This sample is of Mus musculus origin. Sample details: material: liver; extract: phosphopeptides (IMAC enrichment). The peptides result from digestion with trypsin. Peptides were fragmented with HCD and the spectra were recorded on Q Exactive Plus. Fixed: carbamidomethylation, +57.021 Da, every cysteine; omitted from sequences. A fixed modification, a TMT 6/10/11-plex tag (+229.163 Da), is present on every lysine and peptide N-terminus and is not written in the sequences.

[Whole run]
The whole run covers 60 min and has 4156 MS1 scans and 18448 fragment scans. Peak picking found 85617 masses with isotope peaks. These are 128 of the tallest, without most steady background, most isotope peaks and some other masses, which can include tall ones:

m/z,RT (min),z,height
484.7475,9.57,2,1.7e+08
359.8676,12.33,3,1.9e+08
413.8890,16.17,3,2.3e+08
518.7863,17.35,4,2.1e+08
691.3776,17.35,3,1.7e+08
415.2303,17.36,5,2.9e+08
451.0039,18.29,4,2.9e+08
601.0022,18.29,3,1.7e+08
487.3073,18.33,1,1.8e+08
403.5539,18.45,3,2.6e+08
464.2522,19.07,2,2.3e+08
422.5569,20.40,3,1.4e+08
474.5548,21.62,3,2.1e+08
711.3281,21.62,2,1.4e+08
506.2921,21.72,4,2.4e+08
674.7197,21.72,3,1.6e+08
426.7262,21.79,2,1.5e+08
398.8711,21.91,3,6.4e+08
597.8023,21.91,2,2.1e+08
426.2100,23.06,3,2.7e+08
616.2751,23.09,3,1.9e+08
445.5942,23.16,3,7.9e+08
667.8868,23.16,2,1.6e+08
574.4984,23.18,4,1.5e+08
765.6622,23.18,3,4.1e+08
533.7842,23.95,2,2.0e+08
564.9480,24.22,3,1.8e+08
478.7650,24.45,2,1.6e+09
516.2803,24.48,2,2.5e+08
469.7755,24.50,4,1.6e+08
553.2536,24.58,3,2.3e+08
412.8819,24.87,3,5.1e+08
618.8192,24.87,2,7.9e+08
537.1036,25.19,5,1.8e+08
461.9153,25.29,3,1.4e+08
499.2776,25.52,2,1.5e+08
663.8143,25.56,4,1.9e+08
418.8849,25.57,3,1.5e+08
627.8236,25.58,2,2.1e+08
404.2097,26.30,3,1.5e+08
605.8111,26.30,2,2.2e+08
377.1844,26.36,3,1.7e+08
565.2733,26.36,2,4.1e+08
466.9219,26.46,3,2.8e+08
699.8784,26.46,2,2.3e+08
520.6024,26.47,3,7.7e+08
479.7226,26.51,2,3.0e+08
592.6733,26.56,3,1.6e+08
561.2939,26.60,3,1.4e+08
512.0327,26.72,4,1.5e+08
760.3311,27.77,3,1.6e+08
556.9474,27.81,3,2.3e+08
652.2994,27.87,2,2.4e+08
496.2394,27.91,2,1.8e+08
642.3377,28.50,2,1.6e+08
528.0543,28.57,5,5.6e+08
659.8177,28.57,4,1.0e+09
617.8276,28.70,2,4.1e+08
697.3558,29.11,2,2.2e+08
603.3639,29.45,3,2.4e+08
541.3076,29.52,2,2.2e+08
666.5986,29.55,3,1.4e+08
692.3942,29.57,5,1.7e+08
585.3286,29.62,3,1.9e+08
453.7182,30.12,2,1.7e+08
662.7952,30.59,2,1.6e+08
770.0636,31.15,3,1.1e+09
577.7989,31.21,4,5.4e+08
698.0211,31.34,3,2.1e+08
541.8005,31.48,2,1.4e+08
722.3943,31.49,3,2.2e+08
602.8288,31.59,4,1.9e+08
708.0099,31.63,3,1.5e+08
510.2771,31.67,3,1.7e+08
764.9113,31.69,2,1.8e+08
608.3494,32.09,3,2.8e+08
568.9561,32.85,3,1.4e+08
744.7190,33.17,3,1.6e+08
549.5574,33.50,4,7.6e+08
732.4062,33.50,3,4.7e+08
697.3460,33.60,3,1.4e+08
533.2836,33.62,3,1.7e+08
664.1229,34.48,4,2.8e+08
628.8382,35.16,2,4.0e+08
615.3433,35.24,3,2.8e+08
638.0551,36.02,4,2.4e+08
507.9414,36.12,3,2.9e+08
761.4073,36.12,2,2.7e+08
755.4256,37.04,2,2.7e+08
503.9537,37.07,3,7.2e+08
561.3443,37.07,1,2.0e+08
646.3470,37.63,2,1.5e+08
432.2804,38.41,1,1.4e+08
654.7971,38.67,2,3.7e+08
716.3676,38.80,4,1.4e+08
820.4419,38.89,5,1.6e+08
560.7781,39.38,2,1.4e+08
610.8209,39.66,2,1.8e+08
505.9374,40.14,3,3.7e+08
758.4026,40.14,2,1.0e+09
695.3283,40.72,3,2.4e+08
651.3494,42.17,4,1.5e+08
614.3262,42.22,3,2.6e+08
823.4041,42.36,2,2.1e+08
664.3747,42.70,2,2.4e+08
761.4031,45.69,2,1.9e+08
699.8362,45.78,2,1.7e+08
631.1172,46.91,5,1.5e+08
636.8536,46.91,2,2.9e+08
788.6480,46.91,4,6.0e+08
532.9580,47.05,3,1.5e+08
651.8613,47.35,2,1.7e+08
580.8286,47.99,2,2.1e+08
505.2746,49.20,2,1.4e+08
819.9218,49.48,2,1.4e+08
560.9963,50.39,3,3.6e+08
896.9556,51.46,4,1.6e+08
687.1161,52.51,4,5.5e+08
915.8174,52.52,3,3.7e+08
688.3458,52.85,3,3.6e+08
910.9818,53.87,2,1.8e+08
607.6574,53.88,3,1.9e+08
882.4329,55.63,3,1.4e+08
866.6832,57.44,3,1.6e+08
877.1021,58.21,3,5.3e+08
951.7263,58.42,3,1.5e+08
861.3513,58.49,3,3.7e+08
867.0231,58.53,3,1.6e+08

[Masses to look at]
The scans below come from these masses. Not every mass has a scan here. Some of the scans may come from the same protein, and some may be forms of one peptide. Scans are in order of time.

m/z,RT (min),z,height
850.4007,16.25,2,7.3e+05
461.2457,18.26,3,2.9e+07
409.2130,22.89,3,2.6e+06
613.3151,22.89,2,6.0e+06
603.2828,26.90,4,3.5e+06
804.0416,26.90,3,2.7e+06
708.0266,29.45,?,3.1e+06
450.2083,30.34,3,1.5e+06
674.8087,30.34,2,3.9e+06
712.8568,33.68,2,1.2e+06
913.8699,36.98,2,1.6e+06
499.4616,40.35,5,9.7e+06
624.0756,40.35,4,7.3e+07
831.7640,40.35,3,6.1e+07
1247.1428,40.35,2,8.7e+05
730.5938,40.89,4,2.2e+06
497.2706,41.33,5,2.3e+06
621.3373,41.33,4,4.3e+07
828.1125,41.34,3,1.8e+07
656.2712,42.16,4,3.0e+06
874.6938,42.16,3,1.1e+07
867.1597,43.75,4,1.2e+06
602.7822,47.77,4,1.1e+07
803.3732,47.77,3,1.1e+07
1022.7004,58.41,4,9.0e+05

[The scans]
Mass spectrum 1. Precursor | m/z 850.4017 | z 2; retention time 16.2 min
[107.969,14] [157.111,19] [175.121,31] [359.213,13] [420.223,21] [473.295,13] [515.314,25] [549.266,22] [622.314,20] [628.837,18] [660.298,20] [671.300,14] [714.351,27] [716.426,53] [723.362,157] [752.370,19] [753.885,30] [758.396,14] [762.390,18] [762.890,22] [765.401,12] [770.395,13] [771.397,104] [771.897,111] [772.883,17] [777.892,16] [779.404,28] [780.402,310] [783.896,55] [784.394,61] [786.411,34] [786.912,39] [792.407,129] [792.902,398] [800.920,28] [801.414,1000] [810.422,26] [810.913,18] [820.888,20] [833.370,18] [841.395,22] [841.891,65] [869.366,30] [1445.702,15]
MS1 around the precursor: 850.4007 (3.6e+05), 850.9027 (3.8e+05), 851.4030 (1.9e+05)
Candidate: ERPS(ph)SREETSGR (45%); else ERPSS(ph)REETSGR (45%)
Localization is not certain.
Source protein: Tight junction protein 2 (Tjp2, Q9Z0U1)
Annotation, assuming the first:
175.121: y1
420.223: y4
549.266: y5
671.300: y11++
359.213: b1
515.314: b2
157.111: y1-H2O
660.298: y6-H2O
622.314: y11-H3PO4++
714.351: b11-H3PO4++
801.414: p-H3PO4++
841.395: p-H2O++
841.891: p-NH3++

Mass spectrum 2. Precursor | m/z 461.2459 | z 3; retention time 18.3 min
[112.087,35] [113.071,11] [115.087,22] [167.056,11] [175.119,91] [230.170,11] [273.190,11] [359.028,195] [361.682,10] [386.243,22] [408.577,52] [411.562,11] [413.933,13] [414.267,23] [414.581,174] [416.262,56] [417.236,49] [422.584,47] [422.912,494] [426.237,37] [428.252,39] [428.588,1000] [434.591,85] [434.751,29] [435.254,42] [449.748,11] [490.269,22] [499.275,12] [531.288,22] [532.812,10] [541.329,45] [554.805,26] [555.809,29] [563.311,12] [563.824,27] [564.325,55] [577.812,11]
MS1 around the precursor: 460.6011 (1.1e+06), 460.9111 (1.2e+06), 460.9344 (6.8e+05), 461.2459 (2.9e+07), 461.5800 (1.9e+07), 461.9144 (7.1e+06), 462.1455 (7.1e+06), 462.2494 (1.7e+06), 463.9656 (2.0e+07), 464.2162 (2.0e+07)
Candidate: RAAS(ph)RDQLR (98%)
Source protein: Tight junction protein 2 (Tjp2, Q9Z0U1)
Annotation:
175.119: y1
416.262: y3
531.288: y4
449.748: y8-H3PO4++
434.751: b6-H3PO4++
428.588: p-H3PO4+++
112.087: imm R-NH3
230.170: cleaved tag

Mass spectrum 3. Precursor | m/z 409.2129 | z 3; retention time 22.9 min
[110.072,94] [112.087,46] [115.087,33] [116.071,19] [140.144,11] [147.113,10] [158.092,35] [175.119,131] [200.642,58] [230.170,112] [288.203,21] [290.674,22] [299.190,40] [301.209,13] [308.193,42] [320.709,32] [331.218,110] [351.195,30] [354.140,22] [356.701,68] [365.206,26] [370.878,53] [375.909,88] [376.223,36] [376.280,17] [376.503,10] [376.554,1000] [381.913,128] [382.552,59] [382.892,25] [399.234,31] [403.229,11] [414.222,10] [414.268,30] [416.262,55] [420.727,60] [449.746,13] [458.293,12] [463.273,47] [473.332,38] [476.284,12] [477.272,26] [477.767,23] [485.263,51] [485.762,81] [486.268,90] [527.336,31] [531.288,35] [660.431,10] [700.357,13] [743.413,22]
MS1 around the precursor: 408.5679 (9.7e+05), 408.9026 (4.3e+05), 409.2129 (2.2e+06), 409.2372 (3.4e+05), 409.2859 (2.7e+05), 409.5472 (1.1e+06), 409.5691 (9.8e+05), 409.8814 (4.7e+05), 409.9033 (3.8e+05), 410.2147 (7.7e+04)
Compared with scan 2, this peptide measures about 156.10 Da lighter. Recurring here: that scan's y1, y3 and y4.
Candidate: AAS(ph)RDQLR (99%)
Source protein: Tight junction protein 2 (Tjp2, Q9Z0U1)
Annotation:
175.119: y1
288.203: y2
416.262: y3
531.288: y4
301.209: b1
158.092: y1-NH3
399.234: y3-NH3
299.190: b4-H3PO4++
356.701: b5-H3PO4++
420.727: b6-H3PO4++
477.272: b7-H3PO4++
376.554: p-H3PO4+++
112.087: imm R-NH3
230.170: cleaved tag

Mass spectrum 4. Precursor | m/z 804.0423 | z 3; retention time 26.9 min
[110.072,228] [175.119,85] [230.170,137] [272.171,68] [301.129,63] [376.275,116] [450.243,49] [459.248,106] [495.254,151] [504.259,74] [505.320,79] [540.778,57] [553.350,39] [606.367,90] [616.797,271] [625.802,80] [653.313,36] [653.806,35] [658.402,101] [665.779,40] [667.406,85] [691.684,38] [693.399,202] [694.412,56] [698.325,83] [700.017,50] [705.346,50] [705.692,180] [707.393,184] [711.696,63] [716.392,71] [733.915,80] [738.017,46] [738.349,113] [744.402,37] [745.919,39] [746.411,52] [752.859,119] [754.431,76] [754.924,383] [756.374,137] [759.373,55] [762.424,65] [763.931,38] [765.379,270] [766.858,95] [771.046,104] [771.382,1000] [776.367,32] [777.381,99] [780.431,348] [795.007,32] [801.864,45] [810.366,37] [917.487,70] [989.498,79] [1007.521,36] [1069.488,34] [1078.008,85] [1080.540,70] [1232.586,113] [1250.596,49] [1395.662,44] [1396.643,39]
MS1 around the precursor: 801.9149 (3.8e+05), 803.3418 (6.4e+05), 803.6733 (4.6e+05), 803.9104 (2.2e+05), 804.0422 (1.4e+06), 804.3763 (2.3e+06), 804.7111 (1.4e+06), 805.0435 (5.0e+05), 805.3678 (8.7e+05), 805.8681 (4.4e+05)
Candidate: RQQYS(ph)DQDYHSSTEK (99%)
Source protein: Tight junction protein 2 (Tjp2, Q9Z0U1)
Annotation:
376.275: y1
505.320: y2
606.367: y3
693.399: y4
780.431: y5
917.487: y6
459.248: y6++
1080.540: y7
540.778: y7++
665.779: b8++
762.424: y5-H2O
450.243: y6-H2O++
653.313: y9-H2O++
653.806: y9-NH3++
989.498: b6-H3PO4
495.254: b6-H3PO4++
1232.586: b8-H3PO4
616.797: b8-H3PO4++
1395.662: b9-H3PO4
698.325: b9-H3PO4++
766.858: b10-H3PO4++
810.366: b11-H3PO4++
771.382: p-H3PO4+++
301.129: int. YH
110.072: imm H
230.170: cleaved tag

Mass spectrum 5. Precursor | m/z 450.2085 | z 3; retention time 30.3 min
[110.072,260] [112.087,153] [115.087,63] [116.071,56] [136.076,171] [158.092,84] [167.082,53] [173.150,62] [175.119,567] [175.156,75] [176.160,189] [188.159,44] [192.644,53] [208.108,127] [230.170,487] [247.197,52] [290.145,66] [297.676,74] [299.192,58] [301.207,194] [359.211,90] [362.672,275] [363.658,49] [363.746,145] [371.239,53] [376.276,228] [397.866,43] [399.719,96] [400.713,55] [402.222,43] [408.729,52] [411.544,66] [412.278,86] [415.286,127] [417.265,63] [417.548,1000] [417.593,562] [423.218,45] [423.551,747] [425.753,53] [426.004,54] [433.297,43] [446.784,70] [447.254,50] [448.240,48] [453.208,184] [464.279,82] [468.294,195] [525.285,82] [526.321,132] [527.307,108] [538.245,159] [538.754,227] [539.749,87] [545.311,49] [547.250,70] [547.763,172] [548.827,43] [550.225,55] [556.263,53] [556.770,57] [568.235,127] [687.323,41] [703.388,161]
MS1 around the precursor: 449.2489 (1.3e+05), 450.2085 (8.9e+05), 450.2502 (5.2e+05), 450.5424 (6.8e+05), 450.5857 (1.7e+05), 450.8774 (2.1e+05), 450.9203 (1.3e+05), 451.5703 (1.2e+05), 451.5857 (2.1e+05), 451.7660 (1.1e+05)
Candidate: S(ph)IDRDYDR (99%)
Source protein: Tight junction protein 2 (Tjp2, Q9Z0U1)
Annotation:
175.119: y1
290.145: y2
453.208: y3
568.235: y4
362.672: y5++
158.092: y1-NH3
550.225: y4-H2O
412.278: b2-H3PO4
527.307: b3-H3PO4
399.719: b5-H3PO4++
417.548: p-H3PO4+++
112.087: imm R-NH3
136.076: imm Y
230.170: cleaved tag

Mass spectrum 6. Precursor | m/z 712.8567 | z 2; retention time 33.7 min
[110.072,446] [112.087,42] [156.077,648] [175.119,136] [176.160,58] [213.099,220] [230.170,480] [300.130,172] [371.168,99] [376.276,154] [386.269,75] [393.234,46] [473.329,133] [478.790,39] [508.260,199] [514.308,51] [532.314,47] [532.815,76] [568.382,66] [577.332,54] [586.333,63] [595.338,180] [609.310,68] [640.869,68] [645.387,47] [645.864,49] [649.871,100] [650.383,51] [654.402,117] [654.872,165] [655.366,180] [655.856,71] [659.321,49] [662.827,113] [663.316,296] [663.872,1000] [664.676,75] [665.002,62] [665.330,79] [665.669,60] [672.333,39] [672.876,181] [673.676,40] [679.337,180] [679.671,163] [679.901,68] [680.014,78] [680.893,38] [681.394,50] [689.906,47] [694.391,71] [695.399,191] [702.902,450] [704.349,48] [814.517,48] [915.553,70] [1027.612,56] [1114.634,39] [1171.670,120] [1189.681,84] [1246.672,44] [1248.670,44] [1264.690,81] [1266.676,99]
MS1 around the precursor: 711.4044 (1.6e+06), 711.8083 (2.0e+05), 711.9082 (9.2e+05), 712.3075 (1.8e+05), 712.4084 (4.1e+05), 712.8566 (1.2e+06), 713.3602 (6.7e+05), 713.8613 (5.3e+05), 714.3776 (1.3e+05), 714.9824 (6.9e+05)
Candidate: RLS(ph)STSLASGH (55%); else RLSS(ph)TSLASGH (30%); else RLSST(ph)SLASGH (5%); else RLSSTS(ph)LASGH (5%)
Localization is not certain.
Source protein: Serine/threonine-protein kinase D2 (Prkd2, Q8BZ03)
Annotation, assuming the first:
156.077: y1
213.099: y2
300.130: y3
371.168: y4
672.333: y7
386.269: b1
568.382: b3-H3PO4
478.790: b7-H3PO4++
1027.612: b8-H3PO4
514.308: b8-H3PO4++
1114.634: b9-H3PO4
1171.670: b10-H3PO4
586.333: b10-H3PO4++
663.872: p-H3PO4++
704.349: p-NH3++
110.072: imm H
112.087: imm R-NH3
230.170: cleaved tag

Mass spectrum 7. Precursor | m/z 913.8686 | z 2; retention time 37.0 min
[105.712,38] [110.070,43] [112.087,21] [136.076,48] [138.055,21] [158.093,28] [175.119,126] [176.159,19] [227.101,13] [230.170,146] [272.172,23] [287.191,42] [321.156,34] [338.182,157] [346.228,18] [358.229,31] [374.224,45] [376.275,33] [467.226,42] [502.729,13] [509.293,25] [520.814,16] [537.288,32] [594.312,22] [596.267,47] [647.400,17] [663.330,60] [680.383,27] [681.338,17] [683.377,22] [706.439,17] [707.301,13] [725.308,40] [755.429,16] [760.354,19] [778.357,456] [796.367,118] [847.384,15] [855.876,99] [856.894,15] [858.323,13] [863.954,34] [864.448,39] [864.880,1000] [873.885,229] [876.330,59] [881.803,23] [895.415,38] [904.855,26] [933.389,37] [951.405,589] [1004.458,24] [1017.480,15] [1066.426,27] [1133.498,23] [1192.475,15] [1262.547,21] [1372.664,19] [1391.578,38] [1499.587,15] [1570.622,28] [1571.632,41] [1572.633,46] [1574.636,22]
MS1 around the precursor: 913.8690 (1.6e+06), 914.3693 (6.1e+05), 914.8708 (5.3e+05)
Candidate: GSYGS(ph)DPEEEEYR (99%)
Source protein: Tight junction protein 2 (Tjp2, Q9Z0U1)
Annotation:
175.119: y1
338.182: y2
467.226: y3
596.267: y4
725.308: y5
951.405: y7
1066.426: y8
287.191: b1
374.224: b2
537.288: b3
594.312: b4
876.330: b6
158.093: y1-NH3
321.156: y2-NH3
707.301: y5-H2O
933.389: y7-H2O
1192.475: y10-H3PO4
663.330: b5-H3PO4
778.357: b6-H3PO4
858.323: b6-H2O
1004.458: b8-H3PO4
1133.498: b9-H3PO4
1262.547: b10-H3PO4
1391.578: b11-H3PO4
346.228: a2
509.293: a3
864.880: p-H3PO4++
227.101: int. PE
112.087: imm R-NH3
136.076: imm Y
230.170: cleaved tag

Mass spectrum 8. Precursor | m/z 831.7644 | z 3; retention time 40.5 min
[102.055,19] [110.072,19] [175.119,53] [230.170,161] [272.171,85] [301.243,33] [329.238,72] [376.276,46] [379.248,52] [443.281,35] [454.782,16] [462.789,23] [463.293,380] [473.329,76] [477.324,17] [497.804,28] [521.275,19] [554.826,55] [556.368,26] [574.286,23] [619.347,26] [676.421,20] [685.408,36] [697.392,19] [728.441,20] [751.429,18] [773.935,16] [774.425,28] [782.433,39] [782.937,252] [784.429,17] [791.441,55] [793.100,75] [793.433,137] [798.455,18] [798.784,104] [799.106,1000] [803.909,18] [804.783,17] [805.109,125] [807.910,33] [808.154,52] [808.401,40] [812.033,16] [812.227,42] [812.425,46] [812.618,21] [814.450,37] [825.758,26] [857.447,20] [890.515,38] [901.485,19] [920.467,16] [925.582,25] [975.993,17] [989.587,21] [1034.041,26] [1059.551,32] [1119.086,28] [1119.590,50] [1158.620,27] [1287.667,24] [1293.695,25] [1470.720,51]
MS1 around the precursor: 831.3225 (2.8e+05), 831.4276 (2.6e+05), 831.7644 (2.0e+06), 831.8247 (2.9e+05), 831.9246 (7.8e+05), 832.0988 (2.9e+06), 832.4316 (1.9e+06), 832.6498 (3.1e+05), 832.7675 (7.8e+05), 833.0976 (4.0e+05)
Candidate: VNLEESTGVENS(ph)PAGARPK (99%)
Source protein: Sec1 family domain-containing protein 1 (Scfd1, Q8BRF7)
Annotation:
376.276: y1
473.329: y2
379.248: y5++
925.582: y7
463.293: y7++
329.238: b1
443.281: b2
556.368: b3
685.408: b4
814.450: b5
901.485: b6
1059.551: b8
1158.620: b9
1287.667: b10
454.782: y7-NH3++
497.804: y8-H3PO4++
554.826: y9-H3PO4++
619.347: y10-H3PO4++
697.392: y12-H3PO4++
920.467: y16-H3PO4++
1034.041: y18-H3PO4++
1470.720: b12-H3PO4
301.243: a1
799.106: p-H3PO4+++
825.758: p-H2O+++
102.055: imm E
230.170: cleaved tag

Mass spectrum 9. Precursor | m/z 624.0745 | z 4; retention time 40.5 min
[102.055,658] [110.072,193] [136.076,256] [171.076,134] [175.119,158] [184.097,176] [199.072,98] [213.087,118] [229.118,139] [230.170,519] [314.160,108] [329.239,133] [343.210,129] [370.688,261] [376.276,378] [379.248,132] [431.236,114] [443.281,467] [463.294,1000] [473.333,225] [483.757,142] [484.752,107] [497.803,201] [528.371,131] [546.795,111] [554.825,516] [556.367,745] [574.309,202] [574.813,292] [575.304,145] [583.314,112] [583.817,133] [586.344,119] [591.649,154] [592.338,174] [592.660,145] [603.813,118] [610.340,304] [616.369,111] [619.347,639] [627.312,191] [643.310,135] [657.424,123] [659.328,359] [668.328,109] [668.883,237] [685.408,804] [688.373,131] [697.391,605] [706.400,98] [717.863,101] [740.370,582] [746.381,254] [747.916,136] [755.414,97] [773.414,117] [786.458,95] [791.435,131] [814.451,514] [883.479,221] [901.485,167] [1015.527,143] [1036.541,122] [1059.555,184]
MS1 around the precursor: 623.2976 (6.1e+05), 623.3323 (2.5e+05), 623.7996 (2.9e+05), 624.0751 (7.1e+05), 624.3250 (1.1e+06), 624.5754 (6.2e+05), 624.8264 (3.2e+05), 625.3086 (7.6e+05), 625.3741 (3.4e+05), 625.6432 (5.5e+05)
The same neutral mass as scan 8, at another charge and at about the same time. The peaks in common include that scan's b4, b5, b6, b8, y1, y2, y5++ and y7++.
Candidate: VNLEESTGVENS(ph)PAGARPK (99%)
Source protein: Sec1 family domain-containing protein 1 (Scfd1, Q8BRF7)
Annotation:
376.276: y1
473.333: y2
379.248: y5++
463.294: y7++
546.795: y8++
603.813: y9++
668.328: y10++
717.863: y11++
746.381: y12++
329.239: b1
443.281: b2
556.367: b3
685.408: b4
814.451: b5
901.485: b6
1059.555: b8
497.803: y8-H3PO4++
554.825: y9-H3PO4++
619.347: y10-H3PO4++
659.328: y10-H2O++
668.883: y11-H3PO4++
697.391: y12-H3PO4++
747.916: y13-H3PO4++
791.435: y14-H3PO4++
883.479: b6-H2O
528.371: a3
786.458: a5
229.118: int. VE
102.055: imm E
230.170: cleaved tag

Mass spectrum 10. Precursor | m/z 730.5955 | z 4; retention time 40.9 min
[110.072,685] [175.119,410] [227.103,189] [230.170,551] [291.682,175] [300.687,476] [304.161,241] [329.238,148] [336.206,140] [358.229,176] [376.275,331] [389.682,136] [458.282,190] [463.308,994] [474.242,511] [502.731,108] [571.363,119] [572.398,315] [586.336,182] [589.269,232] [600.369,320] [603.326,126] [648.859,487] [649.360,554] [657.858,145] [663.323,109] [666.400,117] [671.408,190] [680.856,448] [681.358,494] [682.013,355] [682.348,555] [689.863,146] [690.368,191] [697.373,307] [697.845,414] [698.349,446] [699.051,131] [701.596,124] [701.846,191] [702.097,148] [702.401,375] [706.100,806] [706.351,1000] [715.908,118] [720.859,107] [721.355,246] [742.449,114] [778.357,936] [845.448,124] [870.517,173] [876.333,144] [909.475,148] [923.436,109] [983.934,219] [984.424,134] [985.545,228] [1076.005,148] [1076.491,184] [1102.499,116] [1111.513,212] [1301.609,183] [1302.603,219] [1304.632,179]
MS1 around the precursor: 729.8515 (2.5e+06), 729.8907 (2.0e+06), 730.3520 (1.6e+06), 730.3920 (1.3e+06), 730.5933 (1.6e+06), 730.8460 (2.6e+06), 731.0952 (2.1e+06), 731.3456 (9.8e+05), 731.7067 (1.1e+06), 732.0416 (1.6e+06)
Candidate: GSYGS(ph)DPEEEEYRQQLAAHSK (55%); else GS(ph)YGSDPEEEEYRQQLAAHSK (45%)
Localization is not certain.
Source protein: Tight junction protein 2 (Tjp2, Q9Z0U1)
Annotation, assuming the first:
376.275: y1
463.308: y2
600.369: y3
300.687: y3++
671.408: y4
336.206: y4++
742.449: y5
715.908: y10++
909.475: y13++
682.013: y15+++
876.333: b6
291.682: y3-H2O++
663.323: b5-H3PO4
778.357: b6-H3PO4
983.934: b15-H3PO4++
1076.005: b17-H3PO4++
1111.513: b18-H3PO4++
706.100: p-H3PO4++++
110.072: imm H
230.170: cleaved tag
682.348: y15+++ isotope
706.351: p-H3PO4++++ isotope

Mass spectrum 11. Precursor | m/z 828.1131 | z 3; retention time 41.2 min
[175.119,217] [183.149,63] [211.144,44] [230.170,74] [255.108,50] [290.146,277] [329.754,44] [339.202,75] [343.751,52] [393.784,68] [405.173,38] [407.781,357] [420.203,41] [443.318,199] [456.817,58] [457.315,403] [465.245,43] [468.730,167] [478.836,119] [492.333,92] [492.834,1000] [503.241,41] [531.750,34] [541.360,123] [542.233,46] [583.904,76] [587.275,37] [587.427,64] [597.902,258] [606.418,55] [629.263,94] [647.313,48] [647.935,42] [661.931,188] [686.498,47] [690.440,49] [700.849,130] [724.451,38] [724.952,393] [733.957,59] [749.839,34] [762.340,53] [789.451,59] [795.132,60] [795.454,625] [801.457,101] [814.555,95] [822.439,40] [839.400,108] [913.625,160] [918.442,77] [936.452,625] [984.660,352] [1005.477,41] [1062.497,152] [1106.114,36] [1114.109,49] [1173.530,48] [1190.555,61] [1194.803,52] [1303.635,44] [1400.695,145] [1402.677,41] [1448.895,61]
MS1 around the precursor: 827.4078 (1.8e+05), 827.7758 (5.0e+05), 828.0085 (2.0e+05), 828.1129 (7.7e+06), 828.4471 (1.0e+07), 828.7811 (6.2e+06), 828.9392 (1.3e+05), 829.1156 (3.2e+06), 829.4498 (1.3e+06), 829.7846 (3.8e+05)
Candidate: KVQVAPLQGS(ph)PPLSHDDR (99%)
Source protein: Tight junction protein 2 (Tjp2, Q9Z0U1)
Annotation:
175.119: y1
290.146: y2
405.173: y3
542.233: y4
629.263: y5
839.400: y7
420.203: y7++
936.452: y8
468.730: y8++
749.839: y13++
587.427: b1
686.498: b2
343.751: b2++
814.555: b3
407.781: b3++
913.625: b4
457.315: b4++
984.660: b5
492.834: b5++
541.360: b6++
1194.803: b7
597.902: b7++
661.931: b8++
690.440: b9++
918.442: y8-H2O
1005.477: y9-H3PO4
503.241: y9-H3PO4++
1062.497: y10-H3PO4
531.750: y10-H3PO4++
1190.555: y11-H3PO4
1303.635: y12-H3PO4
1400.695: y13-H3PO4
700.849: y13-H3PO4++
1448.895: b10-H3PO4
724.952: b10-H3PO4++
795.454: p-H3PO4+++
822.439: p-NH3+++
183.149: int. PL-CO
211.144: int. PL
339.202: int. PLQ
647.313: int. PPLSHD
230.170: cleaved tag

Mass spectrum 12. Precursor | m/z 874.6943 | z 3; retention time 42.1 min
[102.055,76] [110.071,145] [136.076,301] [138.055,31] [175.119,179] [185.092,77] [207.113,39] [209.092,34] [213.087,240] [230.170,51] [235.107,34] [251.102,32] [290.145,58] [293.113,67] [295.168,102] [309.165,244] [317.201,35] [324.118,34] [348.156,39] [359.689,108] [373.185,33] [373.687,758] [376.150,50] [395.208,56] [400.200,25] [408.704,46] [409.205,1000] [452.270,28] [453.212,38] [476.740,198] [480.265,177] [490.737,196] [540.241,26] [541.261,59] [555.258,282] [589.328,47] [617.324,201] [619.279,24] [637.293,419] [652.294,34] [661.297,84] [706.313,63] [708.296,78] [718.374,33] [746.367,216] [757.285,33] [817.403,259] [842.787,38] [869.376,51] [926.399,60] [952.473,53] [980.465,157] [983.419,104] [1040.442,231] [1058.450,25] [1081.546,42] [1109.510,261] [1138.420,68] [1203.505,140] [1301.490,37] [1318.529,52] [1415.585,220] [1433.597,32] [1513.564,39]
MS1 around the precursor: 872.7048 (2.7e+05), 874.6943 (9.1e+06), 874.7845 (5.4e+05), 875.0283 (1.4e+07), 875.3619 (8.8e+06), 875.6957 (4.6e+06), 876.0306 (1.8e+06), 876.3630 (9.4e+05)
Candidate: SYHEAYEPDYGGGYS(ph)PSYDR (99%)
Source protein: Tight junction protein 2 (Tjp2, Q9Z0U1)
Annotation:
175.119: y1
290.145: y2
453.212: y3
540.241: y4
637.293: y5
1138.420: y10
1301.490: y11
1513.564: y13
757.285: y13++
317.201: b1
480.265: b2
617.324: b3
309.165: b3++
746.367: b4
373.687: b4++
817.403: b5
409.205: b5++
980.465: b6
490.737: b6++
1109.510: b7
555.258: b7++
661.297: b9++
619.279: y5-H2O
706.313: y6-H3PO4
869.376: y7-H3PO4
926.399: y8-H3PO4
983.419: y9-H3PO4
1040.442: y10-H3PO4
1203.505: y11-H3PO4
1318.529: y12-H3PO4
1415.585: y13-H3PO4
708.296: y13-H3PO4++
400.200: b5-H2O++
652.294: b9-H2O++
452.270: a2
589.328: a3
718.374: a4
952.473: a6
185.092: int. PS
207.113: int. AY-CO
213.087: int. PD
235.107: int. AY
251.102: int. SY
293.113: int. YE
348.156: int. PSY
376.150: int. PDY
102.055: imm E
110.071: imm H
136.076: imm Y
230.170: cleaved tag

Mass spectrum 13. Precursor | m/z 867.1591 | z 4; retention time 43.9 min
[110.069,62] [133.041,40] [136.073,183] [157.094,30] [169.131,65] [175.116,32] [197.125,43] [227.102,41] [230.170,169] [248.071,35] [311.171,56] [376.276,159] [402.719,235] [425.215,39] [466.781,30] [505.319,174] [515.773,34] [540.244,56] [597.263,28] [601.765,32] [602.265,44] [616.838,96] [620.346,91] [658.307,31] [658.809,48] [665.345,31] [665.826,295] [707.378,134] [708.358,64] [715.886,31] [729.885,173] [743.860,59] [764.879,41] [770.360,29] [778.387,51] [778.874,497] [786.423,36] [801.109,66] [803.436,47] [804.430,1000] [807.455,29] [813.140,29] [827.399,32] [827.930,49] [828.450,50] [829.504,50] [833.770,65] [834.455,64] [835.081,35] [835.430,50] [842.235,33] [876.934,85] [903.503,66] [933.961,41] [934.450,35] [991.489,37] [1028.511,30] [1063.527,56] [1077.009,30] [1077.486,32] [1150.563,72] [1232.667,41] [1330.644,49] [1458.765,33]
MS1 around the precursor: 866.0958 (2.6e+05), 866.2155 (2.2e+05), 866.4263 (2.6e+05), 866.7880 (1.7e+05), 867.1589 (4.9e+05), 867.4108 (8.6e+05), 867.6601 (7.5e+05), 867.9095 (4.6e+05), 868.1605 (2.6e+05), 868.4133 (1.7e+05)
Candidate: KFT(ph)DEGNPEPVNNN(deam)GYSCVPSDEK (55%); else KFT(ph)DEGNPEPVN(deam)NNGYSCVPSDEK (15%); else KFT(ph)DEGNPEPVNNNGYSCVPSDEK as its M+1 isotope (10%); else KFT(ph)DEGNPEPVNN(deam)NGYSCVPSDEK (10%)
The extra dalton could be deamidation or an isotope peak.
Source protein: Solute carrier organic anion transporter family member 1B2 (Slco1b2, Q9JJL3)
Annotation, assuming the first:
376.276: y1
505.319: y2
620.346: y3
707.378: y4
804.430: y5
402.719: y5++
903.503: y6
1063.527: y7
1150.563: y8
515.773: b4++
1330.644: b7
665.826: b7++
778.874: b9++
827.399: b10++
876.934: b11++
933.961: b12++
1077.009: b15++
786.423: y5-H2O
466.781: b4-H3PO4++
1232.667: b7-H3PO4
616.838: b7-H3PO4++
1458.765: b9-H3PO4
729.885: b9-H3PO4++
770.360: b9-NH3++
227.102: int. PE
248.071: int. SC
311.171: int. PVN
425.215: int. PVNN
540.244: int. PVNNN(deam)
597.263: int. PVNNN(deam)G
230.170: cleaved tag

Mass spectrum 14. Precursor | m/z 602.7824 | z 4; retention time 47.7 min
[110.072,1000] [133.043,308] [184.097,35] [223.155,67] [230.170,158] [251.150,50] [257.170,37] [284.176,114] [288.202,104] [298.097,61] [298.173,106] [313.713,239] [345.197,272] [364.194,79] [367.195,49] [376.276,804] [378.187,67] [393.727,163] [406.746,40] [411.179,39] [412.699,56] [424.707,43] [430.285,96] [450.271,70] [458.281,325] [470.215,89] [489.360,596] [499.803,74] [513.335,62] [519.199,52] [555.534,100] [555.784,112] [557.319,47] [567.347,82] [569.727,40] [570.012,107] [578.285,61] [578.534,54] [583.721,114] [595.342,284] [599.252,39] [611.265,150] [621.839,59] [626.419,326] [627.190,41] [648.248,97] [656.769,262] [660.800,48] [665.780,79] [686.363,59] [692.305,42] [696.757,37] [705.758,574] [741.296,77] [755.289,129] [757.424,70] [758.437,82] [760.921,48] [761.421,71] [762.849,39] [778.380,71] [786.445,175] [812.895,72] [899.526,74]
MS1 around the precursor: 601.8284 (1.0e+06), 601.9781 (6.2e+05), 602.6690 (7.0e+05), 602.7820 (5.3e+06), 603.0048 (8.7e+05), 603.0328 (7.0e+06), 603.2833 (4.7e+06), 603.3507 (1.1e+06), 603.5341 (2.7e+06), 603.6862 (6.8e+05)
Candidate: DIHCS(ph)DEEDVLCHIK (99%)
Source protein: Cadherin-like and PC-esterase domain containing 1 (Cped1, B2RX70)
Annotation:
376.276: y1
489.360: y2
626.419: y3
313.713: y3++
786.445: y4
393.727: y4++
899.526: y5
450.271: y5++
499.803: y6++
557.319: y7++
621.839: y8++
686.363: y9++
345.197: b1
458.281: b2
595.342: b3
298.173: b3++
378.187: b4++
519.199: b6++
583.721: b7++
648.248: b8++
705.758: b9++
755.289: b10++
778.380: y11-H3PO4++
412.699: b5-H3PO4++
470.215: b6-H3PO4++
599.252: b8-H3PO4++
656.769: b9-H3PO4++
696.757: b9-H2O++
762.849: b11-H3PO4++
430.285: a2
567.347: a3
578.285: p-H3PO4++++
223.155: int. IH-CO
251.150: int. IH
298.097: int. HC
411.179: int. IHC
110.072: imm H
133.043: imm C(cam)
230.170: cleaved tag
578.534: p-H3PO4++++ isotope

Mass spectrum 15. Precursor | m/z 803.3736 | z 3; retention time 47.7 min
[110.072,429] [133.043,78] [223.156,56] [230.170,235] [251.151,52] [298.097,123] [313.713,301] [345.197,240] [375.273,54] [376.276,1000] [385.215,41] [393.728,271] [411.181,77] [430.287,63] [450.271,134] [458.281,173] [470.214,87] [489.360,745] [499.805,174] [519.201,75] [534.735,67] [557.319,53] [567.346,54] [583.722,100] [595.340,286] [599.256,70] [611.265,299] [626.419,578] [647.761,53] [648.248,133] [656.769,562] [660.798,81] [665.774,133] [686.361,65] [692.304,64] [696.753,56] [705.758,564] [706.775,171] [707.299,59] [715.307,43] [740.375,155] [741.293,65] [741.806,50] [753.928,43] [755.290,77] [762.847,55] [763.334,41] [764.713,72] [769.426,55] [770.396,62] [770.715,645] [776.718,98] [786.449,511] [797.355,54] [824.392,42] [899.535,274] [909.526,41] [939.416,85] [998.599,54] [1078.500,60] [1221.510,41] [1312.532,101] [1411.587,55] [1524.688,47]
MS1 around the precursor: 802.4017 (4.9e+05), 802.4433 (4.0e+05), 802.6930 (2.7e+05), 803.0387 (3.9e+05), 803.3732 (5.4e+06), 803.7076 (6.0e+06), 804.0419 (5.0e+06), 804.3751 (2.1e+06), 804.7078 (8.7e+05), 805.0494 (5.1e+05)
Same neutral mass as scan 14, in a different charge state and at about the same time. Recurring here: scan 14's y3++, y4, y4++, y5, y5++, y6++, y7++ and y9++.
Candidate: DIHCS(ph)DEEDVLCHIK (99%)
Source protein: Cadherin-like and PC-esterase domain containing 1 (Cped1, B2RX70)
Annotation:
376.276: y1
489.360: y2
626.419: y3
313.713: y3++
786.449: y4
393.728: y4++
899.535: y5
450.271: y5++
998.599: y6
499.805: y6++
557.319: y7++
686.361: y9++
345.197: b1
458.281: b2
595.340: b3
519.201: b6++
583.722: b7++
648.248: b8++
705.758: b9++
755.290: b10++
769.426: y4-NH3
385.215: y4-NH3++
824.392: b5-H3PO4
939.416: b6-H3PO4
470.214: b6-H3PO4++
534.735: b7-H3PO4++
599.256: b8-H3PO4++
1312.532: b9-H3PO4
656.769: b9-H3PO4++
696.753: b9-H2O++
1411.587: b10-H3PO4
1524.688: b11-H3PO4
762.847: b11-H3PO4++
430.287: a2
567.346: a3
770.715: p-H3PO4+++
223.156: int. IH-CO
251.151: int. IH
298.097: int. HC
411.181: int. IHC
110.072: imm H
133.043: imm C(cam)
230.170: cleaved tag

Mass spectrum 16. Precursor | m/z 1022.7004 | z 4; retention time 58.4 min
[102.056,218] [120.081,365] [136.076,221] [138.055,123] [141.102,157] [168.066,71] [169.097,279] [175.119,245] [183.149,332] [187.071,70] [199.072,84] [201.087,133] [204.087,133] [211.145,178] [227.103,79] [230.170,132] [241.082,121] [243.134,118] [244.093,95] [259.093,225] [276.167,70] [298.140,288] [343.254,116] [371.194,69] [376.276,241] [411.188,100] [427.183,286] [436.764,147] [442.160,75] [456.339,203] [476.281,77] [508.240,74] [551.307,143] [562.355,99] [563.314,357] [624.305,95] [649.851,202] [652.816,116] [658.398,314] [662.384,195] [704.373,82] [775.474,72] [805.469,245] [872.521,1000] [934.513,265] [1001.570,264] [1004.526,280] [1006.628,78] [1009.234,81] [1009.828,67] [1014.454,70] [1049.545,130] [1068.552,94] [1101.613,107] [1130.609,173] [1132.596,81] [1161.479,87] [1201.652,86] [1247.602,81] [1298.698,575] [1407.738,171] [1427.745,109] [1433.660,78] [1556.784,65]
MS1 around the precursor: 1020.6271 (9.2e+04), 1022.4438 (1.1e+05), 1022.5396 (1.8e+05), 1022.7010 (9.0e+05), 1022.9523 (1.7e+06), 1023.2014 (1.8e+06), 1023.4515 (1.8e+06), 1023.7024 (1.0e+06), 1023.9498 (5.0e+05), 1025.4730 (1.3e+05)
Candidate: LISDFEDT(ph)DGEGGAYT(ph)DNELEEPAEEPLVSSITR (70%); else LISDFEDT(ph)DGEGGAY(ph)TDNELEEPAEEPLVSSITR (30%)
Localization is not certain.
Source protein: Tight junction protein 2 (Tjp2, Q9Z0U1)
Annotation, assuming the first:
175.119: y1
276.167: y2
476.281: y4
563.314: y5
662.384: y6
775.474: y7
872.521: y8
436.764: y8++
1001.570: y9
1130.609: y10
1201.652: y11
1298.698: y12
649.851: y12++
1427.745: y13
1556.784: y14
343.254: b1
456.339: b2
658.398: b4
805.469: b5
934.513: b6
1049.545: b7
1247.602: b9-H3PO4
1433.660: b11-H3PO4
141.102: int. PA-CO
169.097: int. PA
183.149: int. PL-CO
187.071: int. GE
201.087: int. AE
211.145: int. PL
227.103: int. EP
241.082: int. EE-H2O
243.134: int. EL
244.093: int. NE
259.093: int. EE
298.140: int. EPA
427.183: int. EEPA
102.056: imm E
120.081: imm F
136.076: imm Y
230.170: cleaved tag

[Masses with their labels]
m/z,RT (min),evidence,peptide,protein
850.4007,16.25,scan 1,ERPS(ph)SREETSGR (site uncertain),Tjp2
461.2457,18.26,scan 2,RAAS(ph)RDQLR,Tjp2
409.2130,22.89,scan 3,AAS(ph)RDQLR,Tjp2
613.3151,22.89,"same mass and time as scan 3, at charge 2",AAS(ph)RDQLR,Tjp2
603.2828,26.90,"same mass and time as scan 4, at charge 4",RQQYS(ph)DQDYHSSTEK,Tjp2
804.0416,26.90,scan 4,RQQYS(ph)DQDYHSSTEK,Tjp2
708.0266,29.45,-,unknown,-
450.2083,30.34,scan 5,S(ph)IDRDYDR,Tjp2
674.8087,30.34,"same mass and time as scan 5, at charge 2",S(ph)IDRDYDR,Tjp2
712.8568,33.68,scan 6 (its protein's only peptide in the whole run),RLS(ph)STSLASGH (site uncertain),Prkd2 (rests on one peptide)
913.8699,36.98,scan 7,GSYGS(ph)DPEEEEYR,Tjp2
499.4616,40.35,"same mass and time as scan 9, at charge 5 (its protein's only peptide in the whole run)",VNLEESTGVENS(ph)PAGARPK,Scfd1 (rests on one peptide)
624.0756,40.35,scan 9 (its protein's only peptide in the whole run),VNLEESTGVENS(ph)PAGARPK,Scfd1 (rests on one peptide)
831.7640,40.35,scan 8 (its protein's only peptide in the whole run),VNLEESTGVENS(ph)PAGARPK,Scfd1 (rests on one peptide)
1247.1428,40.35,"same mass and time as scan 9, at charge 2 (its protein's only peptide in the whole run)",VNLEESTGVENS(ph)PAGARPK,Scfd1 (rests on one peptide)
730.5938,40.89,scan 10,GSYGS(ph)DPEEEEYRQQLAAHSK (site uncertain),Tjp2
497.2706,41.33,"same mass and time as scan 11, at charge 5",KVQVAPLQGS(ph)PPLSHDDR,Tjp2
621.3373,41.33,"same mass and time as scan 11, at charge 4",KVQVAPLQGS(ph)PPLSHDDR,Tjp2
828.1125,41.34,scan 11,KVQVAPLQGS(ph)PPLSHDDR,Tjp2
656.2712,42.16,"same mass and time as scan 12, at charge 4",SYHEAYEPDYGGGYS(ph)PSYDR,Tjp2
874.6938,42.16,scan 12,SYHEAYEPDYGGGYS(ph)PSYDR,Tjp2
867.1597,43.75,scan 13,KFT(ph)DEGNPEPVNNN(deam)GYSCVPSDEK (uncertain),Slco1b2
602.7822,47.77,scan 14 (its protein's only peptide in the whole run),DIHCS(ph)DEEDVLCHIK,Cped1 (rests on one peptide)
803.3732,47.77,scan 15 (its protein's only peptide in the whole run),DIHCS(ph)DEEDVLCHIK,Cped1 (rests on one peptide)
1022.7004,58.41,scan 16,LISDFEDT(ph)DGEGGAYT(ph)DNELEEPAEEPLVSSITR (site uncertain),Tjp2

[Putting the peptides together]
- Scans 1, 2, 3, 4, 5, 7, 10, 11, 12 and 16: 10 peptides of Tight junction protein 2 (Tjp2, Q9Z0U1). These scans cover residues 98-115, 213-220, 225-244, 400-414, 417-428, 900-933, 957-965 and 1132-1152 of its 1167 residues.